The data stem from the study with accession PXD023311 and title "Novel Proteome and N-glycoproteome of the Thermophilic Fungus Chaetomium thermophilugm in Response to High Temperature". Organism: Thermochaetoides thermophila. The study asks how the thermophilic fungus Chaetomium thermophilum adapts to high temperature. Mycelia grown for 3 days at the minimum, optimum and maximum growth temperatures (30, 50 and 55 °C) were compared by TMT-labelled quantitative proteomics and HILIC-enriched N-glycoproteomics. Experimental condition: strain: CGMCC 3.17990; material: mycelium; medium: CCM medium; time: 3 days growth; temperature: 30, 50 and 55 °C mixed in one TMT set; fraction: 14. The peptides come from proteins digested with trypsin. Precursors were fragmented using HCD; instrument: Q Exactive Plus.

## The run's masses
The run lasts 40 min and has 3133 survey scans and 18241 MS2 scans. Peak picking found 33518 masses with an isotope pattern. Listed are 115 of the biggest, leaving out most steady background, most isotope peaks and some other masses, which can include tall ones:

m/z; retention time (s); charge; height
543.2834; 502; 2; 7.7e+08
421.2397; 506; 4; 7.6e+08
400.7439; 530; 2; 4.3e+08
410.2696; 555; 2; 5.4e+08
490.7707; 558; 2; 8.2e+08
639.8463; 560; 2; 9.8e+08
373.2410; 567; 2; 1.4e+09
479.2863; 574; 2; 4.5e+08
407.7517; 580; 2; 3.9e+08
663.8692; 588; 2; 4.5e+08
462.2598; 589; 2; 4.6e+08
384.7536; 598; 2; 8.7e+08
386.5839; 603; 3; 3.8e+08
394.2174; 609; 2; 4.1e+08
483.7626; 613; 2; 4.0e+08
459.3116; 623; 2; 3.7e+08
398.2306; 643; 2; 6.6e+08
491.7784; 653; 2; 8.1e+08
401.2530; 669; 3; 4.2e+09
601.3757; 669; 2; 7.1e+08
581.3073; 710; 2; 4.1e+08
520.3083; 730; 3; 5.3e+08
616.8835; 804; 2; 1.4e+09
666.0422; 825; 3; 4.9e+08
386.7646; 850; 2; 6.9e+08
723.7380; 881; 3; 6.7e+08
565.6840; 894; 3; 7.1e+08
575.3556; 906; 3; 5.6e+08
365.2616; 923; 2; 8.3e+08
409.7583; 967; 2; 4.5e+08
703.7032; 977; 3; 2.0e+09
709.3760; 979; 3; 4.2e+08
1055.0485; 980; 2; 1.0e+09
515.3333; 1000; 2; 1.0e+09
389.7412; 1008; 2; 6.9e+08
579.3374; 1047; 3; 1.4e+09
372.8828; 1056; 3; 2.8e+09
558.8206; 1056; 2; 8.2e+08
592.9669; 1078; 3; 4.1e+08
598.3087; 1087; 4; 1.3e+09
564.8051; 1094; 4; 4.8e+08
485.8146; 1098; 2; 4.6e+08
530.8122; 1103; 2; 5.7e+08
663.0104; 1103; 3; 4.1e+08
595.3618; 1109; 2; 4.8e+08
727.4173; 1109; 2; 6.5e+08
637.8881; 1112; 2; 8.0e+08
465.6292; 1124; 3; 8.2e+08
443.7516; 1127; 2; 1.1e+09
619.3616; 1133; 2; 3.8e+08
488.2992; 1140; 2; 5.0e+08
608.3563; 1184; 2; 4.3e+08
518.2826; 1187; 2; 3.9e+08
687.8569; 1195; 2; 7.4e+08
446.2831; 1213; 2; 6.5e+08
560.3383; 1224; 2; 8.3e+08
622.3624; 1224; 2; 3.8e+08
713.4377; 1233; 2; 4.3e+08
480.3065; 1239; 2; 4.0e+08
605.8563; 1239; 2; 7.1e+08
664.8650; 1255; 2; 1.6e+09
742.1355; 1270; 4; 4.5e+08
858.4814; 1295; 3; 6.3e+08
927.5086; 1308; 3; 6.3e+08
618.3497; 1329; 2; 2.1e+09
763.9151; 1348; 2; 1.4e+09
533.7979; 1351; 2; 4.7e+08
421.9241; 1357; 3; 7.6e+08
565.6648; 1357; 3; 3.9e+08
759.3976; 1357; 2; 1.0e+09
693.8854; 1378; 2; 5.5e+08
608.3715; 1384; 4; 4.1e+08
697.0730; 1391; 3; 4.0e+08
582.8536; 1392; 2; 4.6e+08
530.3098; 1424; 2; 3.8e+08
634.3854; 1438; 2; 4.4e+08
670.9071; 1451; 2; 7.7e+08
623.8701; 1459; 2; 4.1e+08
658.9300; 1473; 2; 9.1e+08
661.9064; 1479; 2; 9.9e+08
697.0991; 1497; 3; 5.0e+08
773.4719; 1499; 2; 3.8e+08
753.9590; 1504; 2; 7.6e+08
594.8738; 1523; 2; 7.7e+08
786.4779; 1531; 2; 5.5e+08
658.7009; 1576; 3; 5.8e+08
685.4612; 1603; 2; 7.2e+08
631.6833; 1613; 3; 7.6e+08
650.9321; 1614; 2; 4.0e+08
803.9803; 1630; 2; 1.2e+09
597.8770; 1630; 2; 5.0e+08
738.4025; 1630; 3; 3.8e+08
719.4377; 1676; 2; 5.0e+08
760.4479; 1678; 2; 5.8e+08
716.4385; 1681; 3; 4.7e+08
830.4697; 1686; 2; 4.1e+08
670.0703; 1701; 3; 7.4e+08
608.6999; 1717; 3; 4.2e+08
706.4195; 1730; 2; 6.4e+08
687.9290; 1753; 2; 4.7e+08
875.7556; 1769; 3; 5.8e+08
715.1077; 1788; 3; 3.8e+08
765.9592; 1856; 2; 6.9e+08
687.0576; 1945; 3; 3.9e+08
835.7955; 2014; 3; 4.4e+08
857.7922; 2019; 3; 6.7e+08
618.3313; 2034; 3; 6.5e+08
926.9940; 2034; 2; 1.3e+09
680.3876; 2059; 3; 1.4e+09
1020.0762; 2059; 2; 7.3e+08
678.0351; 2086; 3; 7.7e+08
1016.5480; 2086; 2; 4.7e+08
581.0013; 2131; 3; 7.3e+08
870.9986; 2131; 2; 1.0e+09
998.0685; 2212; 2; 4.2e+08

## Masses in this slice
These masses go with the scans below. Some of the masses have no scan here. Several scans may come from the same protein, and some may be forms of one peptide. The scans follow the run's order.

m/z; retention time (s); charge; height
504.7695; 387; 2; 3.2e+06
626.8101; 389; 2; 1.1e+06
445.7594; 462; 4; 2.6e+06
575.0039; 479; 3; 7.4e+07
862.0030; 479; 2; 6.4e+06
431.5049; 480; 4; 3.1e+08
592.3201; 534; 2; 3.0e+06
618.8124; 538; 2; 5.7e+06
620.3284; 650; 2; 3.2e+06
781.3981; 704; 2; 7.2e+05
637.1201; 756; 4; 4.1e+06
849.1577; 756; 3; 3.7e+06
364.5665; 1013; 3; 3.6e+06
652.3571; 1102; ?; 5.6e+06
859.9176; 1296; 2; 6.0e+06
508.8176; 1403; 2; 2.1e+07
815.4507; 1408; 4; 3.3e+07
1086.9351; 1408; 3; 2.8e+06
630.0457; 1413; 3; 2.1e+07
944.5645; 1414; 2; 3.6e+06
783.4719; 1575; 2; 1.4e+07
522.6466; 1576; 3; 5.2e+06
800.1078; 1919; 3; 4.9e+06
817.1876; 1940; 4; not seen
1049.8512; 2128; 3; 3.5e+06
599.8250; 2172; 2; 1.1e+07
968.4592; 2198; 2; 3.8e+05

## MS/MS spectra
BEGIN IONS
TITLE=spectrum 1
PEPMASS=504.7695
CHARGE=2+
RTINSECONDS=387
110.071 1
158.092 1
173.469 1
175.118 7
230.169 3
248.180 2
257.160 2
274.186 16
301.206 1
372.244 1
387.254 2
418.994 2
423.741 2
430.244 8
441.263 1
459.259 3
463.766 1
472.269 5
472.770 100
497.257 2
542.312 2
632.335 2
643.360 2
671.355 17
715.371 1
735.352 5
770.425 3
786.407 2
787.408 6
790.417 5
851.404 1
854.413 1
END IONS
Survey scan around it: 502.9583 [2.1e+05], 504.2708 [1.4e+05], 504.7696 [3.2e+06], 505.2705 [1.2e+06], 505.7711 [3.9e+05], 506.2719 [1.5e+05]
Fragment ions: 472.770 precursor-64^2, 671.355 b5-64, 274.186 y2, 175.118 y1, 735.352 b5, 770.425 b6-64, 230.169 intact tag, 632.335 y6, 542.312 b4-64, 257.160 y2-17, 158.092 y1-17
Candidate: (tmt)-M(ox)ASAEVR [0.98]
Protein: Putative GTPase-activating protein (CTHT_0014700, G0S1T0, Chaetomium thermophilum)

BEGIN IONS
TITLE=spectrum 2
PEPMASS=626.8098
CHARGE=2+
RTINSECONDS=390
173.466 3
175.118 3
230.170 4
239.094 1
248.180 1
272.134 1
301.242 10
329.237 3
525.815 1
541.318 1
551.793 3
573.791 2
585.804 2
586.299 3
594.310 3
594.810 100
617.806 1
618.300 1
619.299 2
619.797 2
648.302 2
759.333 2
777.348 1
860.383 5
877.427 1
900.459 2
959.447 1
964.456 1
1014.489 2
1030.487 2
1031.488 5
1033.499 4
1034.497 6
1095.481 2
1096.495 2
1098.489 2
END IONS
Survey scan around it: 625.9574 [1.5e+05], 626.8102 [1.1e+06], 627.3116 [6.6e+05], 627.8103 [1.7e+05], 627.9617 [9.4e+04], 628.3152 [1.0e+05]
Fragment ions: 594.810 precursor-64^2, 301.242 a1, 860.383 y8-64, 230.170 intact tag, 175.118 y1, 329.237 b1, 648.302 y6, 900.459 b7-64, 759.333 y7-18, 617.806 precursor-18^2, 964.456 b7, 777.348 y7, 877.427 b6, 618.300 precursor-17^2, 272.134 y2-17, 541.318 b3-64
Candidate: (tmt)-VM(ox)ENSASNR [0.90]
Protein: Putative GTPase-activating protein (CTHT_0014700, G0S1T0, Chaetomium thermophilum)

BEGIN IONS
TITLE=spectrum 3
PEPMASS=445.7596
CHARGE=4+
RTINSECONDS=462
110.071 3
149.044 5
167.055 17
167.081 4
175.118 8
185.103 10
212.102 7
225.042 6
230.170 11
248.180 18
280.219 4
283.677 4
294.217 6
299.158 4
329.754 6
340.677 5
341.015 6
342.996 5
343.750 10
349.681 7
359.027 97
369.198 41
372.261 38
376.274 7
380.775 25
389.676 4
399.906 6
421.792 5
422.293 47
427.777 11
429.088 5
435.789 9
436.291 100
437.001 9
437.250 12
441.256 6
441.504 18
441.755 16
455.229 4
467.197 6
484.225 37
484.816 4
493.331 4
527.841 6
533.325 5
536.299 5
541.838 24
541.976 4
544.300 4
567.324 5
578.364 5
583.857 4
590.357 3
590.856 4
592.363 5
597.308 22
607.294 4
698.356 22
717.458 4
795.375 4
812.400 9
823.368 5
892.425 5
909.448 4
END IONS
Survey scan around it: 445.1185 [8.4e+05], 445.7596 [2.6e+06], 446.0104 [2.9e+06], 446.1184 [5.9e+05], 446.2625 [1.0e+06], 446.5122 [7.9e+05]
Fragment ions: 436.291 b4^2, 369.198 y2, 372.261 b3^2, 484.225 y3, 541.838 b6^2, 698.356 y5, 597.308 y4, 441.504 precursor-17^4, 441.755 precursor-17^4 M+1, 230.170 intact tag, 427.777 b4-17^2, 185.103 y2^2, 343.750 b2^2, 812.400 y6, 175.118 y1, 212.102 internal PN, 349.681 y5^2, 294.217 b1^2, 441.256 precursor-18^4, 467.197 y3-17, 533.325 b6-17^2, 340.677 y5-18^2, 892.425 y7-17, 592.363 b7^2, 909.448 y7, 455.229 y7^2, 795.375 y6-17, 299.158 y4^2, 484.816 b5^2, 110.071 imm. H
Candidate: (tmt)-K(tmt)VGQPNTIDH(cam)R [0.90]
Protein: Inorganic pyrophosphatase (CTHT_0054290, G0SBP3, Chaetomium thermophilum)

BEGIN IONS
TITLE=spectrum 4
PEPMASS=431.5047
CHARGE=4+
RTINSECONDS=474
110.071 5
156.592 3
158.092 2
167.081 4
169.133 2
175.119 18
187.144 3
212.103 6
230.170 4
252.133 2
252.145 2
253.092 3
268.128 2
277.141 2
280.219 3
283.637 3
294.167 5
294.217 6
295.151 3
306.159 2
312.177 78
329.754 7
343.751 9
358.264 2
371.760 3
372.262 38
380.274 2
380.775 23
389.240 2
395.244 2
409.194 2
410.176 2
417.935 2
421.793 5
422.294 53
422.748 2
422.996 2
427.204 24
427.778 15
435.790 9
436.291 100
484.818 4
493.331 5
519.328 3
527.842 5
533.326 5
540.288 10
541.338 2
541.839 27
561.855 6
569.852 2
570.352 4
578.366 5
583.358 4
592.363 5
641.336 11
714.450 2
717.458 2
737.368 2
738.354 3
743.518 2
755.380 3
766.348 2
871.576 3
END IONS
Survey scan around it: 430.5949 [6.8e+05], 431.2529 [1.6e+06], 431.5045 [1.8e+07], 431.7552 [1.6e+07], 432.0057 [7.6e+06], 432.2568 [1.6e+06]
Relative to scan 3, the neutral mass is about 57.02 Da lighter. Recurring here: scan 3's b1^2, b2^2, b3^2, b4^2, b5^2, b6^2, b7^2 and y1. Moved by the same mass, divided by the ion's charge: that scan's y2 to 312.177, y2^2 to 156.592, y3 to 427.204, y4 to 540.288, y5 to 641.336.
Fragment ions: 436.291 b4^2, 312.177 y2, 372.262 b3^2, 541.839 b6^2, 427.204 y3, 175.119 y1, 427.778 b4-17^2, 641.336 y5, 540.288 y4, 343.751 b2^2, 294.217 b1^2, 212.103 internal PN, 533.326 b6-17^2, 592.363 b7^2, 110.071 imm. H, 294.167 y2-18, 583.358 b7-18^2, 230.170 intact tag, 484.818 b5^2, 755.380 y6, 156.592 y2^2, 738.354 y6-17, 253.092 internal DH, 871.576 b4, 295.151 y2-17, 410.176 y3-17, 743.518 b3, 409.194 y3-18, 158.092 y1-17, 737.368 y6-18
Candidate: (tmt)-K(tmt)VGQPNTIDHR [0.99]
Protein: Inorganic pyrophosphatase (CTHT_0054290, G0SBP3, Chaetomium thermophilum)

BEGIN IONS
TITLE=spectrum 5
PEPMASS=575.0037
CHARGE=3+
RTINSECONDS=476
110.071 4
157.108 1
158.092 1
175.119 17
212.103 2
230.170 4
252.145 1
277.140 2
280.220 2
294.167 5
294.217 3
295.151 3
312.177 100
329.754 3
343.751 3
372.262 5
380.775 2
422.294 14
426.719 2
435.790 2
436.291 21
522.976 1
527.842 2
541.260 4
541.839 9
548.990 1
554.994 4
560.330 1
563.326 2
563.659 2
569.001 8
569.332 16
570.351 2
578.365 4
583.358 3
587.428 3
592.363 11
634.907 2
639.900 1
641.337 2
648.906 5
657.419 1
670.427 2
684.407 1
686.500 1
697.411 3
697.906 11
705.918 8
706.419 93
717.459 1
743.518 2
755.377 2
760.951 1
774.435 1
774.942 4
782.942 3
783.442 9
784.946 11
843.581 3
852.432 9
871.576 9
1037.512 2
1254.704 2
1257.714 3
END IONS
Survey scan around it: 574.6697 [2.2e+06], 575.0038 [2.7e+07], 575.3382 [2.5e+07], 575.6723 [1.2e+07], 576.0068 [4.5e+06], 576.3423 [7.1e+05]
The same neutral mass as scan 4, in a different charge state and at about the same time. Shared peaks include scan 4's b4, b4^2, b6^2, b7^2, y1, y2, y5 and y6.
Fragment ions: 312.177 y2, 706.419 b9^2, 436.291 b4^2, 175.119 y1, 569.332 precursor-17^3, 592.363 b7^2, 697.906 b9-17^2, 541.839 b6^2, 871.576 b4, 852.432 y7, 569.001 precursor-18^3, 294.167 y2-18, 648.906 b8^2, 372.262 b3^2, 541.260 internal PNTID, 110.071 imm. H, 230.170 intact tag, 774.942 b10^2, 587.428 b1, 295.151 y2-17, 294.217 b1^2, 343.751 b2^2, 843.581 a4, 583.358 b7-18^2, 697.411 b9-18^2, 743.518 b3, 641.337 y5, 1037.512 y9, 426.719 y7^2, 212.103 internal PN, 755.377 y6, 686.500 b2, 157.108 y1-18, 639.900 b8-18^2, 158.092 y1-17
Candidate: (tmt)-K(tmt)VGQPNTIDHR [0.99]
Protein: Inorganic pyrophosphatase (CTHT_0054290, G0SBP3, Chaetomium thermophilum)

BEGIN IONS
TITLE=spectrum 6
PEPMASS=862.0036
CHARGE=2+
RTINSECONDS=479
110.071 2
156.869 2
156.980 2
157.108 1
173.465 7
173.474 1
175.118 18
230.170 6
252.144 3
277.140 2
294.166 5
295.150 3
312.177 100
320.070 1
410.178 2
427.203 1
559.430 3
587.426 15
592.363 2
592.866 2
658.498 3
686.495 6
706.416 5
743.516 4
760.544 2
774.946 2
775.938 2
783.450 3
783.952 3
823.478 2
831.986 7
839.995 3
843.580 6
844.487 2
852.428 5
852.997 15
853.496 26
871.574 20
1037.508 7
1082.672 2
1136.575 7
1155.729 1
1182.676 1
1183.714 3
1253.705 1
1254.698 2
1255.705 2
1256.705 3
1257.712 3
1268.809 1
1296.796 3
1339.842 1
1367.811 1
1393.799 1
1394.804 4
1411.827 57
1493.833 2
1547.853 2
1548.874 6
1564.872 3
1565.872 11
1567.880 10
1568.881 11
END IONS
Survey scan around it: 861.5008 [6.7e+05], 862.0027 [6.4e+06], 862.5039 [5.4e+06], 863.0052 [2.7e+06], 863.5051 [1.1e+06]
The same neutral mass as scan 4, at another charge and at about the same time. The peaks in common include scan 4's b3, b4, b7^2, y1, y2 and y3.
Fragment ions: 312.177 y2, 1411.827 b9, 853.496 precursor-18^2 M+1, 871.574 b4, 175.118 y1, 852.997 precursor-18^2, 587.426 b1, 1037.508 y9, 1136.575 y10, 230.170 intact tag, 686.495 b2, 1548.874 b10, 843.580 a4, 706.416 b9^2, 294.166 y2-18, 852.428 y7, 743.516 b3, 1394.804 b9-17, 1296.796 b8, 295.150 y2-17, 559.430 a1, 1183.714 b7, 658.498 a2, 110.071 imm. H, 774.946 b10^2, 592.866 b7^2 M+1, 1082.672 b6, 592.363 b7^2, 410.178 y3-17, 157.108 y1-18, 427.203 y3, 1155.729 a7, 1268.809 a8
Candidate: (tmt)-K(tmt)VGQPNTIDHR [0.99]
Protein: Inorganic pyrophosphatase (CTHT_0054290, G0SBP3, Chaetomium thermophilum)

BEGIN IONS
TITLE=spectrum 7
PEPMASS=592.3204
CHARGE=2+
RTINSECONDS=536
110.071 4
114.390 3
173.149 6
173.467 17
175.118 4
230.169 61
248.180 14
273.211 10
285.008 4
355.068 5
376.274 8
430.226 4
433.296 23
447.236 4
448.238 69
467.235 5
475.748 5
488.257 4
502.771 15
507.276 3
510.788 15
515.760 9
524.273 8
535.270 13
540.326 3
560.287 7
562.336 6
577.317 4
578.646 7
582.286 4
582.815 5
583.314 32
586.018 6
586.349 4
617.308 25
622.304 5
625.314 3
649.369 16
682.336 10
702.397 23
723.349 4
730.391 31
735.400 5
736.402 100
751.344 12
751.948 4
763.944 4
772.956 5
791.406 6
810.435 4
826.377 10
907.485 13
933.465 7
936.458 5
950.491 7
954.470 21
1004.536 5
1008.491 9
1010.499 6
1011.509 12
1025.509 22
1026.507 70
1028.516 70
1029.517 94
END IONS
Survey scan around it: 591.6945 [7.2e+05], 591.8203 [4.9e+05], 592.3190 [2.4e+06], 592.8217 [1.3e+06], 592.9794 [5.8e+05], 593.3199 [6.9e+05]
Fragment ions: 736.402 y6, 448.238 b2, 230.169 intact tag, 583.314 precursor-18^2, 649.369 y5, 535.270 b3, 430.226 b2-18, 175.118 y1, 507.276 a3
Candidate: (tmt)-MSSPYTIR [0.70]; or another sequence or form [0.30]
Protein: Inorganic pyrophosphatase (CTHT_0054290, G0SBP3, Chaetomium thermophilum), if the peptide is right

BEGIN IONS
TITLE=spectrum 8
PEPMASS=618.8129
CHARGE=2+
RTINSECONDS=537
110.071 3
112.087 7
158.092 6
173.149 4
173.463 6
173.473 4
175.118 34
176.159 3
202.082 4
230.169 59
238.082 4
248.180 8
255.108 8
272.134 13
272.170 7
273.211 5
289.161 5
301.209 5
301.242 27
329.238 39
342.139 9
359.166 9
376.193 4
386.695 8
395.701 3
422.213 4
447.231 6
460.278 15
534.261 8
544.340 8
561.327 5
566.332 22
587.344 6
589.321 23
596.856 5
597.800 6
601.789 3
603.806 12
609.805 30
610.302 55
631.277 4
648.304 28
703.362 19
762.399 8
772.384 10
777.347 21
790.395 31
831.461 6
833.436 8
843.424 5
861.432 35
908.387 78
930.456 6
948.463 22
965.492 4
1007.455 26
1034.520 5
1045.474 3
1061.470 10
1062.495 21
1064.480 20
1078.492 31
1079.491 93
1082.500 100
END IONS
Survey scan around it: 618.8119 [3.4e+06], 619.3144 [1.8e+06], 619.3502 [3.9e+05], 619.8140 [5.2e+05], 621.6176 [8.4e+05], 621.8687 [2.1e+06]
Compared with scan 2, the neutral mass is about 15.99 Da lighter. Recurring here: scan 2's b1, y1, y6 and y7. Shifted by that mass: that scan's b6 to 861.432, b7 to 948.463.
Fragment ions: 908.387 y8, 230.169 intact tag, 610.302 precursor-17^2, 329.238 b1, 861.432 b6, 175.118 y1, 790.395 b5, 609.805 precursor-18^2, 648.304 y6, 301.242 a1, 589.321 b3, 948.463 b7, 777.347 y7, 703.362 b4, 460.278 b2, 272.134 y2-17, 772.384 b5-18, 359.166 y3-17, 534.261 y5, 833.436 a6, 762.399 a5, 112.087 imm. R-17, 158.092 y1-17, 930.456 b7-18, 447.231 y4, 289.161 y2, 843.424 b6-18, 561.327 a3, 631.277 y6-17, 376.193 y3, 202.082 internal NS, 1045.474 b8-17
Candidate: (tmt)-VMENSASNR [0.99]
Protein: Putative GTPase-activating protein (CTHT_0014700, G0S1T0, Chaetomium thermophilum)

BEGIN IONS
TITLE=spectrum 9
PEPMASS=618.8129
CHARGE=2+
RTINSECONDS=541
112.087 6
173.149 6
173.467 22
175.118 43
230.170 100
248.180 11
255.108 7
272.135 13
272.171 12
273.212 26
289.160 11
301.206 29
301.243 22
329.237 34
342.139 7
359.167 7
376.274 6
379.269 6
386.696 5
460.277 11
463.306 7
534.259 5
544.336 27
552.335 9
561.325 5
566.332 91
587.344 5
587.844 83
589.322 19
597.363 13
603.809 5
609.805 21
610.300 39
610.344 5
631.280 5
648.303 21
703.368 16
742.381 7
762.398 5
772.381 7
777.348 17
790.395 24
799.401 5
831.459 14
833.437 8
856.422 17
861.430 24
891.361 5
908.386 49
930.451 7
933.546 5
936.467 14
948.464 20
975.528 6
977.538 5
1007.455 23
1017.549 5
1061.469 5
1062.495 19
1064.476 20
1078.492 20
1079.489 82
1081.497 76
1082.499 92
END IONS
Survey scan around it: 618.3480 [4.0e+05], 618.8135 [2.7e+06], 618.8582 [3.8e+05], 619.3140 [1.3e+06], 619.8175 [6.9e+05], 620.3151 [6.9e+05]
The same precursor as scan 8 and at about the same time. Shared peaks include scan 8's b6, b7, y1, y2, y5, y6, y7 and y8.
Fragment ions: 230.170 intact tag, 908.386 y8, 175.118 y1, 610.300 precursor-17^2, 329.237 b1, 861.430 b6, 790.395 b5, 301.243 a1, 609.805 precursor-18^2, 648.303 y6, 948.464 b7, 589.322 b3, 1062.495 b8, 777.348 y7, 703.368 b4, 272.135 y2-17, 460.277 b2, 289.160 y2, 833.437 a6, 359.167 y3-17, 930.451 b7-18, 772.381 b5-18, 112.087 imm. R-17, 762.398 a5, 534.259 y5, 631.280 y6-17, 891.361 y8-17, 561.325 a3
Candidate: (tmt)-VMENSASNR [0.99]
Protein: Putative GTPase-activating protein (CTHT_0014700, G0S1T0, Chaetomium thermophilum)

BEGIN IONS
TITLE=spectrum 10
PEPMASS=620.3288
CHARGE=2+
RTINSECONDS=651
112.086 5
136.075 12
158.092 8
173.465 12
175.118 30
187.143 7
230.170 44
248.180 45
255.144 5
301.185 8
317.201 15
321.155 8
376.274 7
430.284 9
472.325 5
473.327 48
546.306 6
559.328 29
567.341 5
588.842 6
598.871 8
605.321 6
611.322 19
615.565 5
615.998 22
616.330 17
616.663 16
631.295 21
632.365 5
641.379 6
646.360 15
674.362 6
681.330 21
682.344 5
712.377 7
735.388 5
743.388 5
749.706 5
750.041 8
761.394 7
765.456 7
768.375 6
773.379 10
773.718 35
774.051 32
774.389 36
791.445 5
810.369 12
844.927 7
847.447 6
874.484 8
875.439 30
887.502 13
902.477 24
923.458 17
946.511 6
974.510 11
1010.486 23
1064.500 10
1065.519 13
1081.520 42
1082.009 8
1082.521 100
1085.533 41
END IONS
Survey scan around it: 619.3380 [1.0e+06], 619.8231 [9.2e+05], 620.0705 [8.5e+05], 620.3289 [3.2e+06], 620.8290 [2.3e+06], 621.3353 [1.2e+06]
Fragment ions: 230.170 intact tag, 175.118 y1, 559.328 b3, 902.477 b6, 681.330 y5, 611.322 precursor-18^2, 923.458 y7, 646.360 b4, 317.201 b1, 136.075 imm. Y, 810.369 y6, 430.284 b2, 321.155 y2-17, 158.092 y1-17, 874.484 a6, 112.086 imm. R-17
Candidate: (tmt)-SIESQQYR [0.99]
Protein: Phospholipid metabolism enzyme regulator (CTHT_0063800, G0SEH8, Chaetomium thermophilum)

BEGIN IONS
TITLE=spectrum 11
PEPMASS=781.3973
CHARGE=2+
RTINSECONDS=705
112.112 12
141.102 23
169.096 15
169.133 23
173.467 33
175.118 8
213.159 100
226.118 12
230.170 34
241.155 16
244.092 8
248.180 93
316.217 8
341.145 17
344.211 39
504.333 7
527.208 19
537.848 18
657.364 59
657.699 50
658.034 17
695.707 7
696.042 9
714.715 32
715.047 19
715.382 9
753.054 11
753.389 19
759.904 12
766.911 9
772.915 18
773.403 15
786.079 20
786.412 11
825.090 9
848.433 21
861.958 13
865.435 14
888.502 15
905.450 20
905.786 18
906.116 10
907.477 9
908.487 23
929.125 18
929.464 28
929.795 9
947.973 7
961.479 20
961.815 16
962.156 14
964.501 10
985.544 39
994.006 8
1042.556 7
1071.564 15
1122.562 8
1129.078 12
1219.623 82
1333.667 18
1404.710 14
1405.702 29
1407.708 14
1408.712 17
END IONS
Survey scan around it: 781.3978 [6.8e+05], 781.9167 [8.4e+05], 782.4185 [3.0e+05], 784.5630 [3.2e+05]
Fragment ions: -
Candidate: no reliable match

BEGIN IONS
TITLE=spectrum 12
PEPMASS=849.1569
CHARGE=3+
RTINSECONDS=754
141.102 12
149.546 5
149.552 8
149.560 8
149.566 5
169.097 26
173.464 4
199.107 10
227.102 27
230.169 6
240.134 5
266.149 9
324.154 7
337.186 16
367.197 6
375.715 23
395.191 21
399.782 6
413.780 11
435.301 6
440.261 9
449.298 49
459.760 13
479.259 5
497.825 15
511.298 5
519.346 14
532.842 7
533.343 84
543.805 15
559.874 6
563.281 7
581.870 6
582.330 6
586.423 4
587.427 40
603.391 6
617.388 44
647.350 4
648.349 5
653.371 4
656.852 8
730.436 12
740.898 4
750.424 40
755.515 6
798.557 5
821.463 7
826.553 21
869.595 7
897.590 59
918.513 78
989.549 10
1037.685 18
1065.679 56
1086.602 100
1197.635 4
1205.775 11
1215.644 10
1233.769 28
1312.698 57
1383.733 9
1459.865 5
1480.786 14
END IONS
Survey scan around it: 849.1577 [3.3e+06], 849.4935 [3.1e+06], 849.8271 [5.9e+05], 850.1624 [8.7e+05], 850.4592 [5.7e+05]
Fragment ions: 1086.602 y12, 533.343 b7^2, 918.513 y10, 897.590 b5, 1312.698 y14, 1065.679 b7, 449.298 b5^2, 617.388 b9^2, 750.424 y8, 587.427 b1, 1233.769 b9, 227.102 internal PE, 169.097 internal PA, 375.715 y8^2, 395.191 internal PAPE, 826.553 b4, 1037.685 a7, 337.186 internal APAP, 497.825 b6^2, 543.805 y12^2, 1480.786 y16, 459.760 y10^2, 730.436 b11^2, 141.102 internal PA-28, 1205.775 a9, 413.780 b4^2, 989.549 y11, 1215.644 y13, 199.107 internal PE-28, 440.261 y4, 266.149 internal PAP, 1383.733 y15, 656.852 y14^2, 324.154 internal PEP, 563.281 internal PAPAPE, 821.463 y9, 869.595 a5, 581.870 b8^2, 582.330 y6, 230.169 intact tag, 755.515 b3, 240.134 internal PAA, 479.259 internal PAAAPA, 798.557 a4, 511.298 y5, 1459.865 b11, 740.898 y16^2, 1197.635 y13-18, 653.371 y7
Candidate: (tmt)-K(tmt)PAAAPAPAPEPAPAPAAAPAPR [0.99]
Protein: TOG domain-containing protein (CTHT_0020330, G0S3A7, Chaetomium thermophilum)

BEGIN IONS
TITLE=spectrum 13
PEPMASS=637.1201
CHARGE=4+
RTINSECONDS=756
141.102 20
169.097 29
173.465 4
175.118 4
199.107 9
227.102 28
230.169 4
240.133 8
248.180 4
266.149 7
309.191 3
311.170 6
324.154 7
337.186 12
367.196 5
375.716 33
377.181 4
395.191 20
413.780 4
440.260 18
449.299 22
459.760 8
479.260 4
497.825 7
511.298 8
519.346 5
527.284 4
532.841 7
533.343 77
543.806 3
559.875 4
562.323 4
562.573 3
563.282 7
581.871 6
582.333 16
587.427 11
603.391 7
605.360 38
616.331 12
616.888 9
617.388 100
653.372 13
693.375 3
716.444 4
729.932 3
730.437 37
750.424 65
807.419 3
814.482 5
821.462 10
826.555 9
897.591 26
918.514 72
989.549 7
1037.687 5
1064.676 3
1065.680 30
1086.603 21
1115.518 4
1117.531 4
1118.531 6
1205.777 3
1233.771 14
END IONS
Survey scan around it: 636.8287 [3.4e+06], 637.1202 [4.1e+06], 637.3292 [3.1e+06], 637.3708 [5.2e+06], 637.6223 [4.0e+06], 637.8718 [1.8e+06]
The same neutral mass as scan 12, in a different charge state and at about the same time. Recurring here: that scan's y8, y8^2, y9, y10, y10^2, y11, y12 and y12^2.
Fragment ions: 617.388 b9^2, 533.343 b7^2, 918.514 y10, 750.424 y8, 730.437 b11^2, 375.716 y8^2, 1065.680 b7, 169.097 internal PA, 227.102 internal PE, 897.591 b5, 449.299 b5^2, 1086.603 y12, 141.102 internal PA-28, 395.191 internal PAPE, 440.260 y4, 582.333 y6, 1233.771 b9, 653.372 y7, 337.186 internal APAP, 587.427 b1, 821.462 y9, 199.107 internal PE-28, 826.555 b4, 511.298 y5, 240.133 internal PAA, 459.760 y10^2, 497.825 b6^2, 266.149 internal PAP, 563.282 internal PAPAPE, 324.154 internal PEP, 989.549 y11, 311.170 internal PAAA, 581.871 b8^2, 814.482 b13^2, 1037.687 a7, 175.118 y1, 413.780 b4^2, 479.260 internal PAAAPA, 230.169 intact tag, 543.806 y12^2, 1205.777 a9
Candidate: (tmt)-K(tmt)PAAAPAPAPEPAPAPAAAPAPR [0.99]
Protein: TOG domain-containing protein (CTHT_0020330, G0S3A7, Chaetomium thermophilum)

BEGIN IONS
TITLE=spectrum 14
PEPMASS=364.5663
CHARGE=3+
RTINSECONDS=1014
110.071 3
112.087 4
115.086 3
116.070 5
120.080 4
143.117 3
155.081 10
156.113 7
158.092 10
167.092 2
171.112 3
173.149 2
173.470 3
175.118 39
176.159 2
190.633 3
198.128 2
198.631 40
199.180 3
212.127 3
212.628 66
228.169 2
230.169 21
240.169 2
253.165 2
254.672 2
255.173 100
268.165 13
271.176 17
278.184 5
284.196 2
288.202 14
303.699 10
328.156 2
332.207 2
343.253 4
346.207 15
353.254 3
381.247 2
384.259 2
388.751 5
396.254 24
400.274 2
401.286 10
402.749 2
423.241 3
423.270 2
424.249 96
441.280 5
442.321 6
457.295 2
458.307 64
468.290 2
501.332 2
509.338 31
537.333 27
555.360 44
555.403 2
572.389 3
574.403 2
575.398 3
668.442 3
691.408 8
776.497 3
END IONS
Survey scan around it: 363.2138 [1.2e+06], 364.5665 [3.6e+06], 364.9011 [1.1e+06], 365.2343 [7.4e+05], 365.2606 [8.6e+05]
Fragment ions: 424.249 b1, 212.628 b1^2, 458.307 y4, 555.360 y5, 175.118 y1, 509.338 a2, 537.333 b2, 396.254 a1, 230.169 intact tag, 271.176 y2-17, 346.207 b4^2, 288.202 y2, 268.165 internal LPG, 401.286 y3, 158.092 y1-17, 155.081 internal PG, 691.408 b4, 278.184 y5^2, 441.280 y4-17, 112.087 imm. R-17, 171.112 internal GL, 110.071 imm. H, 143.117 internal GL-28, 668.442 y6, 284.196 internal GLL, 384.259 y3-17, 381.247 internal LPGL, 402.749 b5^2
Candidate: (tmt)-H(cam)LPGLLR [0.90]
Protein: Inorganic pyrophosphatase (CTHT_0054290, G0SBP3, Chaetomium thermophilum)

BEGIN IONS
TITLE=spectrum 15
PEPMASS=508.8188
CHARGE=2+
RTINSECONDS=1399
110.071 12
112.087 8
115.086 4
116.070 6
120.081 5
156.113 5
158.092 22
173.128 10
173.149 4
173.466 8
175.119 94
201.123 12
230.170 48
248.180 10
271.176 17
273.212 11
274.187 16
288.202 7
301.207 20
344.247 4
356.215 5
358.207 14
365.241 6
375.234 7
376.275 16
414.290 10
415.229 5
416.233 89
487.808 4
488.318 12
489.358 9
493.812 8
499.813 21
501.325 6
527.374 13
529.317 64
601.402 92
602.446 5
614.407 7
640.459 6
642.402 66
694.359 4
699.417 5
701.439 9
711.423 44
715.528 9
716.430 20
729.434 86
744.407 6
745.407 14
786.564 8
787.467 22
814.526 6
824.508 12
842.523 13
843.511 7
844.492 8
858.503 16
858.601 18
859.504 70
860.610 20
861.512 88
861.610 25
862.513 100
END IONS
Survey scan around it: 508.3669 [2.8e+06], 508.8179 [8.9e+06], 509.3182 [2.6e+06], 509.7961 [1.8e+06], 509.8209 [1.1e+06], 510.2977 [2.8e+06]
Fragment ions: 175.119 y1, 601.402 y5, 416.233 b2, 729.434 b5, 642.402 b4, 529.317 b3, 230.170 intact tag, 711.423 b5-18, 158.092 y1-17, 499.813 precursor-18^2, 301.207 b1, 716.430 y6, 271.176 y2-17, 358.207 y3-17, 842.523 b6, 201.123 internal LS, 824.508 b6-18, 488.318 y4, 273.212 a1, 173.128 internal LS-28, 701.439 a5, 112.087 imm. R-17, 375.234 y3, 614.407 a4, 288.202 y2, 814.526 a6, 501.325 a3
Candidate: (tmt)-ADILSLR [0.99]
Protein: Dynamin-like GTPase MGM1, mitochondrial (MGM1, G0SGC7, Chaetomium thermophilum)

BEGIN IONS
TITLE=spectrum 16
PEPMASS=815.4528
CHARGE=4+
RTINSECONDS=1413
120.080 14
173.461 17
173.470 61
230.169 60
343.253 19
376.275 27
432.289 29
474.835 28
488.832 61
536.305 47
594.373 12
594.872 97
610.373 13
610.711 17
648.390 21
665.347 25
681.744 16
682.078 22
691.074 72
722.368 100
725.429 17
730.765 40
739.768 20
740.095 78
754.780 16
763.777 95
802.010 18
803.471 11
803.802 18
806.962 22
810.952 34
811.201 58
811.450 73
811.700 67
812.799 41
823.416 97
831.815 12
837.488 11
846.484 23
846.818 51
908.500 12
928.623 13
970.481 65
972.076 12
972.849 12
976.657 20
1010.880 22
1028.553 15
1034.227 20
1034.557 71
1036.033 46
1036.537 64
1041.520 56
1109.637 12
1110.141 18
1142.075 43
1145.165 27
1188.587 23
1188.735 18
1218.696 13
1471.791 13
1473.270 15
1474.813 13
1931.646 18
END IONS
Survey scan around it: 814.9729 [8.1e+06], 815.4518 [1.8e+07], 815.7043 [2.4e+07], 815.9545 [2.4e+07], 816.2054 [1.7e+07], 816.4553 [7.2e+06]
Fragment ions: 722.368 y4, 594.872 b6^2, 823.416 y5, 763.777 b14^3, 740.095 b13^3, 811.450 precursor-17^4 M+1, 691.074 b12^3, 811.700 precursor-17^4 M+2, 970.481 y6, 1036.537 y14^2 M+1, 488.832 b4^2, 230.169 intact tag, 811.201 precursor-17^4, 1041.520 y7, 846.818 b16^3 M+1, 536.305 y2, 1036.033 y14^2, 1142.075 y16^2, 812.799 b15^3, 810.952 precursor-18^4, 432.289 b3^2, 376.275 y1, 1145.165 b14^2, 665.347 y3, 1188.587 y8, 846.484 b16^3, 648.390 b11^3, 976.657 b4, 343.253 b1, 1188.735 b6, 1110.141 b13^2 M+1, 802.010 b8^2, 610.711 b10^3 M+1, 120.080 imm. F, 610.373 b10^3, 1218.696 b15^2, 972.076 b11^2, 972.849 y19^3, 908.500 b18^3, 1109.637 b13^2
Candidate: (tmt)-IYK(tmt)IPDGK(tmt)PENQFAFTGEC(cam)K(tmt) [0.99]
Protein: Inorganic pyrophosphatase (CTHT_0054290, G0SBP3, Chaetomium thermophilum)

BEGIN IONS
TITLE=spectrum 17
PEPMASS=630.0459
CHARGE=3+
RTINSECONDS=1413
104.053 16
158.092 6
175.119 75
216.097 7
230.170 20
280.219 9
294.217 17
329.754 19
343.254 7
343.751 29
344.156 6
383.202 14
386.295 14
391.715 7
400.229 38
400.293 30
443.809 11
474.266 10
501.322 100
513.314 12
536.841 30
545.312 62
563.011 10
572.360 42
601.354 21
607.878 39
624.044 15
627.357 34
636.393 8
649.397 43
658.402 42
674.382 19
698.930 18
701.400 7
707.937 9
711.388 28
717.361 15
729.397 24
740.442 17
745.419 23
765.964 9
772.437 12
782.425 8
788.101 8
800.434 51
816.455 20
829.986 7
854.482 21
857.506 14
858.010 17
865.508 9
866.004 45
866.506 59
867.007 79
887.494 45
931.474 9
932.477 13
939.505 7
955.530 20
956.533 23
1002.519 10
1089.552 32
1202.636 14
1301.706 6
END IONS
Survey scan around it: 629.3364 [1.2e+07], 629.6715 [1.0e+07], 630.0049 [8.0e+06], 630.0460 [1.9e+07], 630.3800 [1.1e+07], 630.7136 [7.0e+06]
Fragment ions: 501.322 b5^2, 175.119 y1, 887.494 y9, 649.397 b9-18^2, 572.360 b7^2, 658.402 b9^2, 607.878 b8^2, 1089.552 y11, 536.841 b6^2, 400.293 b3^2, 343.751 b2^2, 745.419 y7, 230.170 intact tag, 816.455 y8, 674.382 y6, 698.930 b10-18^2, 294.217 b1^2, 858.010 b13^2 M+1, 624.044 precursor-18^3, 1202.636 y12, 857.506 b13^2, 443.809 b4^2, 474.266 y4, 1002.519 y10, 707.937 b10^2, 1301.706 y13, 158.092 y1-17, 344.156 y3-17
Candidate: (tmt)-K(tmt)VISDAAATVLADR [0.99]
Protein: Dynamin-like GTPase MGM1, mitochondrial (MGM1, G0SGC7, Chaetomium thermophilum)
Further peaks fit a co-eluting peptide: (tmt)-LSDPSAMTNLNLPQR (3+), giving 400.229 y3, 513.314 y4, 545.312 b3, 627.357 y5, 729.397 b5, 740.442 y6, 800.434 b6, 854.482 y7, 931.474 b7, 955.530 y8

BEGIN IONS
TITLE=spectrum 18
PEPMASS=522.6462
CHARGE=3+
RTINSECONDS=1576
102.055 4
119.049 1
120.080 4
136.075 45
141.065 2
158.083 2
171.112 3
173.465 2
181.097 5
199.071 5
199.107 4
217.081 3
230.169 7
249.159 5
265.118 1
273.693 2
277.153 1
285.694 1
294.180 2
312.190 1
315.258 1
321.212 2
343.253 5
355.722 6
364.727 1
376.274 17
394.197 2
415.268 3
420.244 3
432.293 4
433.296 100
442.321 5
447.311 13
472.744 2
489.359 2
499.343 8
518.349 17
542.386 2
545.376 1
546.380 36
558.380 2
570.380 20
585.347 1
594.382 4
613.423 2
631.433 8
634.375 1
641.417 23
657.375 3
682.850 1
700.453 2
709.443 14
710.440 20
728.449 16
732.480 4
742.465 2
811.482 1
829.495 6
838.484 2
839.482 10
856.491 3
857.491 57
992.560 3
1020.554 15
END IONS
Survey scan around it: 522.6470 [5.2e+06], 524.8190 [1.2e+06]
Fragment ions: 433.296 y2, 857.491 b7, 136.075 imm. Y, 546.380 y3, 641.417 b5, 570.380 b4, 710.440 b6-18, 376.274 y1, 728.449 b6, 1020.554 b8, 709.443 y4, 839.482 b7-18, 499.343 b3, 230.169 intact tag, 829.495 a7, 442.321 b2, 343.253 b1, 249.159 internal YL-28, 199.071 internal SE-18, 102.055 imm. E, 992.560 a8, 217.081 internal SE, 171.112 internal LG, 838.484 y5, 542.386 a4, 273.693 y3^2, 613.423 a5, 700.453 a6, 315.258 a1, 277.153 internal YL
Candidate: (tmt)-LVGAASEYLGK(tmt) [0.99]
Protein: Putative heat shock protein (CTHT_0008010, G0RZX9, Chaetomium thermophilum)

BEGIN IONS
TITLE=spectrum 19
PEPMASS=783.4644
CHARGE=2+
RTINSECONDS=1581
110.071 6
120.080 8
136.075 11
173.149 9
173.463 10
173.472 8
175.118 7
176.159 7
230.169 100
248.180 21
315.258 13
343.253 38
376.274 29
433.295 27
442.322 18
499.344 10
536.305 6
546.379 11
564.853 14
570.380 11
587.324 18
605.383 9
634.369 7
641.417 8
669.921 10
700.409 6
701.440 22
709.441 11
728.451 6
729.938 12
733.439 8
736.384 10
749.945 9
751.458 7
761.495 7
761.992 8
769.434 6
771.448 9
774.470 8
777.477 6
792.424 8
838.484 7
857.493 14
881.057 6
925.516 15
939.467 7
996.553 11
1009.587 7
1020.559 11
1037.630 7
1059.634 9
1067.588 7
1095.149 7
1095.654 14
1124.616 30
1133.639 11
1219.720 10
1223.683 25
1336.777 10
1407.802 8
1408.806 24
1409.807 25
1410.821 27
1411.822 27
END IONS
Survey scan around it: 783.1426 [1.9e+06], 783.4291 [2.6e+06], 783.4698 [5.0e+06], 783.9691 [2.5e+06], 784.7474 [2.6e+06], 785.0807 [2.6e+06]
The same neutral mass as scan 18, in a different charge state and at about the same time. Shared peaks include scan 18's b6, b7, b8, y1, y2, y3, y4 and y5.
Fragment ions: 230.169 intact tag, 343.253 b1, 1124.616 y9, 376.274 y1, 433.295 y2, 1223.683 y10, 442.322 b2, 925.516 y6, 857.493 b7, 315.258 a1, 1020.559 b8, 996.553 y7, 709.441 y4, 570.380 b4, 546.379 y3, 1133.639 b9, 136.075 imm. Y, 499.344 b3, 641.417 b5, 1067.588 y8, 838.484 y5, 728.451 b6
Candidate: (tmt)-LVGAASEYLGK(tmt) [0.99]
Protein: Putative heat shock protein (CTHT_0008010, G0RZX9, Chaetomium thermophilum)

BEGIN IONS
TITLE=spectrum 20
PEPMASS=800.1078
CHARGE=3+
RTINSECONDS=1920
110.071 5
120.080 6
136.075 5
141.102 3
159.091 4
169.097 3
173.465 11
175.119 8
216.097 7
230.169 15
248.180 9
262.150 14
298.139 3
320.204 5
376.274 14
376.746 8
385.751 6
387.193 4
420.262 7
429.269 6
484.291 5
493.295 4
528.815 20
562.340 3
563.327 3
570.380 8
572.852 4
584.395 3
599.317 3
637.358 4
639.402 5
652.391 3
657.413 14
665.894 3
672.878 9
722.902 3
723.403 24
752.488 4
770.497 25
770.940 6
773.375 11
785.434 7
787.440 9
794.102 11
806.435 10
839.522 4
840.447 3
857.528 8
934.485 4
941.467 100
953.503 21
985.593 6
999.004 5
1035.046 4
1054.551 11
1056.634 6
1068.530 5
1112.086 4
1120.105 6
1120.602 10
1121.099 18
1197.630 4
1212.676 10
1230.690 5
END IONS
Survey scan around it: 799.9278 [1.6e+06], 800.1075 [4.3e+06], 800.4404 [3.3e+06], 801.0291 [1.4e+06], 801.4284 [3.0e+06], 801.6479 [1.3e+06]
Fragment ions: 723.403 b8^2, 953.503 y9, 230.169 intact tag, 794.102 precursor-18^3, 806.435 y12^2, 787.440 b5, 175.119 y1, 120.080 imm. F, 1068.530 y10, 572.852 b6^2, 159.091 imm. W, 840.447 b10^2, 665.894 b7^2
Candidate: (tmt)-DTLIDK(tmt)WN(deam)SFVSSITGR [0.45]; or another sequence or form [0.55]
Protein: Autophagy-related protein 6 (CTHT_0054680, G0SBT1, Chaetomium thermophilum), if the peptide is right

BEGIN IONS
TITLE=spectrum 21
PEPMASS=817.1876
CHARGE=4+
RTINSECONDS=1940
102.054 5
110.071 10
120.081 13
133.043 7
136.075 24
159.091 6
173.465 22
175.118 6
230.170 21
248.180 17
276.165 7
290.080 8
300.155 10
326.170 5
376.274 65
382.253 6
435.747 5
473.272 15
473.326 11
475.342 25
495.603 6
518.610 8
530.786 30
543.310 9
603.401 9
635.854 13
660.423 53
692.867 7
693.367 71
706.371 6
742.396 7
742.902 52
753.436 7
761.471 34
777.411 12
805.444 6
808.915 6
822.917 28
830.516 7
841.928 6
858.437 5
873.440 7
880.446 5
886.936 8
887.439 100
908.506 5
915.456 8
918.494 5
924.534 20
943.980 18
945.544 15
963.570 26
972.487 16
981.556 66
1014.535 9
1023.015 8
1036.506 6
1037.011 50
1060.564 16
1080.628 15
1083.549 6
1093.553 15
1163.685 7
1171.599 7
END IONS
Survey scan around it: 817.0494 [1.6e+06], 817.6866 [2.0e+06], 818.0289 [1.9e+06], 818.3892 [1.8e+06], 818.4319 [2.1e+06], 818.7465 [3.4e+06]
Fragment ions: 887.439 b12^2, 693.367 b9^2, 981.556 y7, 376.274 y1, 660.423 y4, 742.902 b10^2, 1037.011 b15^2, 761.471 y5, 530.786 b6^2, 822.917 b11^2, 475.342 y2, 136.075 imm. Y, 230.170 intact tag, 924.534 y6, 943.980 b13^2, 972.487 b14^2, 1060.564 b6, 945.544 b5, 1093.553 b16^2, 1080.628 y8, 473.272 b5^2, 635.854 b8^2, 300.155 internal EIG, 603.401 y3, 290.080 internal C(cam)E, 1171.599 b18^2, 133.043 imm. C(cam), 830.516 b4, 102.054 imm. E, 326.170 internal DPL
Candidate: (tmt)-AK(tmt)GDN(deam)DPLDVC(cam)EIGELVGYTGQVK(tmt) [0.98]
Protein: Inorganic pyrophosphatase (CTHT_0054290, G0SBP3, Chaetomium thermophilum)

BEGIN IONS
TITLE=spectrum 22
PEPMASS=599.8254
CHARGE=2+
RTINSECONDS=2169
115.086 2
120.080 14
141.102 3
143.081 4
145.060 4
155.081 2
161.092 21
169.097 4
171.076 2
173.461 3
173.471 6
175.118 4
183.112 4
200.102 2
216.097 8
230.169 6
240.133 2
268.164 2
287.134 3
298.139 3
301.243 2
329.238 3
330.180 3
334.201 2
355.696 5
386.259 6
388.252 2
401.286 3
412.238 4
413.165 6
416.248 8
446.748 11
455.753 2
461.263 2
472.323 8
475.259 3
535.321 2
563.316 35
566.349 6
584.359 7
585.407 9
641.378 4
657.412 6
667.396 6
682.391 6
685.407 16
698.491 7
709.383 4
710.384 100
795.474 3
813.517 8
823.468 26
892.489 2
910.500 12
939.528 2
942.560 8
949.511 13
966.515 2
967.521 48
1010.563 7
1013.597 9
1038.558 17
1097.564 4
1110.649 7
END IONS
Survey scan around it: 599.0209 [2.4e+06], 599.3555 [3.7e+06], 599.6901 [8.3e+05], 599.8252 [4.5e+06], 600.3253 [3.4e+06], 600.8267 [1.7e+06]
Fragment ions: 710.384 b3, 967.521 b6, 563.316 b2, 823.468 b4, 161.092 y2, 1038.558 b7, 120.080 imm. F, 949.511 b6-18, 910.500 b5, 216.097 internal SGA, 416.248 b1, 1010.563 a7, 230.169 intact tag, 682.391 a3, 145.060 internal SG, 143.081 y2-18, 287.134 internal SGAA, 795.474 a4, 892.489 b5-18, 939.528 a6, 535.321 a2, 200.102 internal GAA, 388.252 a1
Candidate: (tmt)-WFFISGAAA [0.99]
Protein: Inorganic pyrophosphatase (CTHT_0054290, G0SBP3, Chaetomium thermophilum)
Further peaks fit a co-eluting peptide: (tmt)-VGPTTPAEDLLALLR (3+), giving 175.118 y1, 386.259 b2, 401.286 y3, 472.323 y4, 584.359 b4, 585.407 y5, 685.407 b5, 698.491 y6, 813.517 y7, 942.560 y8, 1013.597 y9, 1097.564 b9, 1110.649 y10

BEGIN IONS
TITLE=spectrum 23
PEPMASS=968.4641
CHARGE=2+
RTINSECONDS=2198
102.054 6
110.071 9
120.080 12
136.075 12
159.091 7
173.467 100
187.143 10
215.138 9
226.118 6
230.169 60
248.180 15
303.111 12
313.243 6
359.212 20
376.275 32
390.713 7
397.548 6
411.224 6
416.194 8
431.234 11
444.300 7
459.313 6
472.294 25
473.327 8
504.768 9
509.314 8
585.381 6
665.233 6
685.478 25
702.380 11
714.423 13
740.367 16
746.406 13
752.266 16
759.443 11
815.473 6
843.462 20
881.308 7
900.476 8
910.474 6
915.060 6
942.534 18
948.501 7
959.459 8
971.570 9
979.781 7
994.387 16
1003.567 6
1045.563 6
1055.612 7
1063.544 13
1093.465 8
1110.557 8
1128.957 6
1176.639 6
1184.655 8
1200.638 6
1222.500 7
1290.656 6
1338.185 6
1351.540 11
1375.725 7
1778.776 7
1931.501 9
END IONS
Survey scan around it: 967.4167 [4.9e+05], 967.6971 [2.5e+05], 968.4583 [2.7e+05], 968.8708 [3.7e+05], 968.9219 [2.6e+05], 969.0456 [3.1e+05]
Fragment ions: -
Candidate: none found

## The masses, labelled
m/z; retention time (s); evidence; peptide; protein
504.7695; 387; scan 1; (tmt)-M(ox)ASAEVR; Putative GTPase-activating protein (G0S1T0)
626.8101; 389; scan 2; (tmt)-VM(ox)ENSASNR; Putative GTPase-activating protein (G0S1T0)
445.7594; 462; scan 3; (tmt)-K(tmt)VGQPNTIDH(cam)R; Inorganic pyrophosphatase (G0SBP3)
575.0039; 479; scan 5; (tmt)-K(tmt)VGQPNTIDHR; Inorganic pyrophosphatase (G0SBP3)
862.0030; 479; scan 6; (tmt)-K(tmt)VGQPNTIDHR; Inorganic pyrophosphatase (G0SBP3)
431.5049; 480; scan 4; (tmt)-K(tmt)VGQPNTIDHR; Inorganic pyrophosphatase (G0SBP3)
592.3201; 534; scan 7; (tmt)-MSSPYTIR (uncertain); Inorganic pyrophosphatase (G0SBP3), if the peptide is right
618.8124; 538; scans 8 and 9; (tmt)-VMENSASNR; Putative GTPase-activating protein (G0S1T0)
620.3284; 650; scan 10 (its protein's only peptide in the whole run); (tmt)-SIESQQYR; Phospholipid metabolism enzyme regulator (G0SEH8) (rests on one peptide)
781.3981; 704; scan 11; not assigned; -
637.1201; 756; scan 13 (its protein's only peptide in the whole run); (tmt)-K(tmt)PAAAPAPAPEPAPAPAAAPAPR; TOG domain-containing protein (G0S3A7) (rests on one peptide)
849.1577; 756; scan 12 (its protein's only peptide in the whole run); (tmt)-K(tmt)PAAAPAPAPEPAPAPAAAPAPR; TOG domain-containing protein (G0S3A7) (rests on one peptide)
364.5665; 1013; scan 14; (tmt)-H(cam)LPGLLR; Inorganic pyrophosphatase (G0SBP3)
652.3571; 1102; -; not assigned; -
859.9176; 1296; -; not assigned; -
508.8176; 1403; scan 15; (tmt)-ADILSLR; MGM1
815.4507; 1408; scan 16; (tmt)-IYK(tmt)IPDGK(tmt)PENQFAFTGEC(cam)K(tmt); Inorganic pyrophosphatase (G0SBP3)
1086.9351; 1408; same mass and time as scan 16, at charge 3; (tmt)-IYK(tmt)IPDGK(tmt)PENQFAFTGEC(cam)K(tmt); Inorganic pyrophosphatase (G0SBP3)
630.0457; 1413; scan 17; (tmt)-K(tmt)VISDAAATVLADR; MGM1
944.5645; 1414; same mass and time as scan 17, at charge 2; (tmt)-K(tmt)VISDAAATVLADR; MGM1
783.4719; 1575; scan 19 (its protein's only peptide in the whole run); (tmt)-LVGAASEYLGK(tmt); Putative heat shock protein (G0RZX9) (rests on one peptide)
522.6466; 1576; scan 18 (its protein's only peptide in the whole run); (tmt)-LVGAASEYLGK(tmt); Putative heat shock protein (G0RZX9) (rests on one peptide)
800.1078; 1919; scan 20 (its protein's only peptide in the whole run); (tmt)-DTLIDK(tmt)WN(deam)SFVSSITGR (only a guess); Autophagy-related protein 6 (G0SBT1), if the peptide is right (rests on one peptide)
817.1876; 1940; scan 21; (tmt)-AK(tmt)GDN(deam)DPLDVC(cam)EIGELVGYTGQVK(tmt); Inorganic pyrophosphatase (G0SBP3)
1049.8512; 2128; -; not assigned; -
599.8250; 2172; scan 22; (tmt)-WFFISGAAA; Inorganic pyrophosphatase (G0SBP3)
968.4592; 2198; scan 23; not assigned; -

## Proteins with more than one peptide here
- Scans 1, 2, 8 and 9: 2 peptides of Putative GTPase-activating protein (CTHT_0014700, G0S1T0, Chaetomium thermophilum). These scans cover residues 1-7 and 654-662 of its 710 residues.
- Scans 3, 4, 5, 6, 14, 16, 21 and 22: 5 peptides of Inorganic pyrophosphatase (CTHT_0054290, G0SBP3, Chaetomium thermophilum). These scans cover residues 105-115, 211-234, 276-282, 290-309 and 378-386 of its 386 residues. Scan 7 may belong here too.
- Scans 15 and 17: 2 peptides of Dynamin-like GTPase MGM1, mitochondrial (MGM1, G0SGC7, Chaetomium thermophilum). These scans cover residues 677-690 and 797-803 of its 939 residues.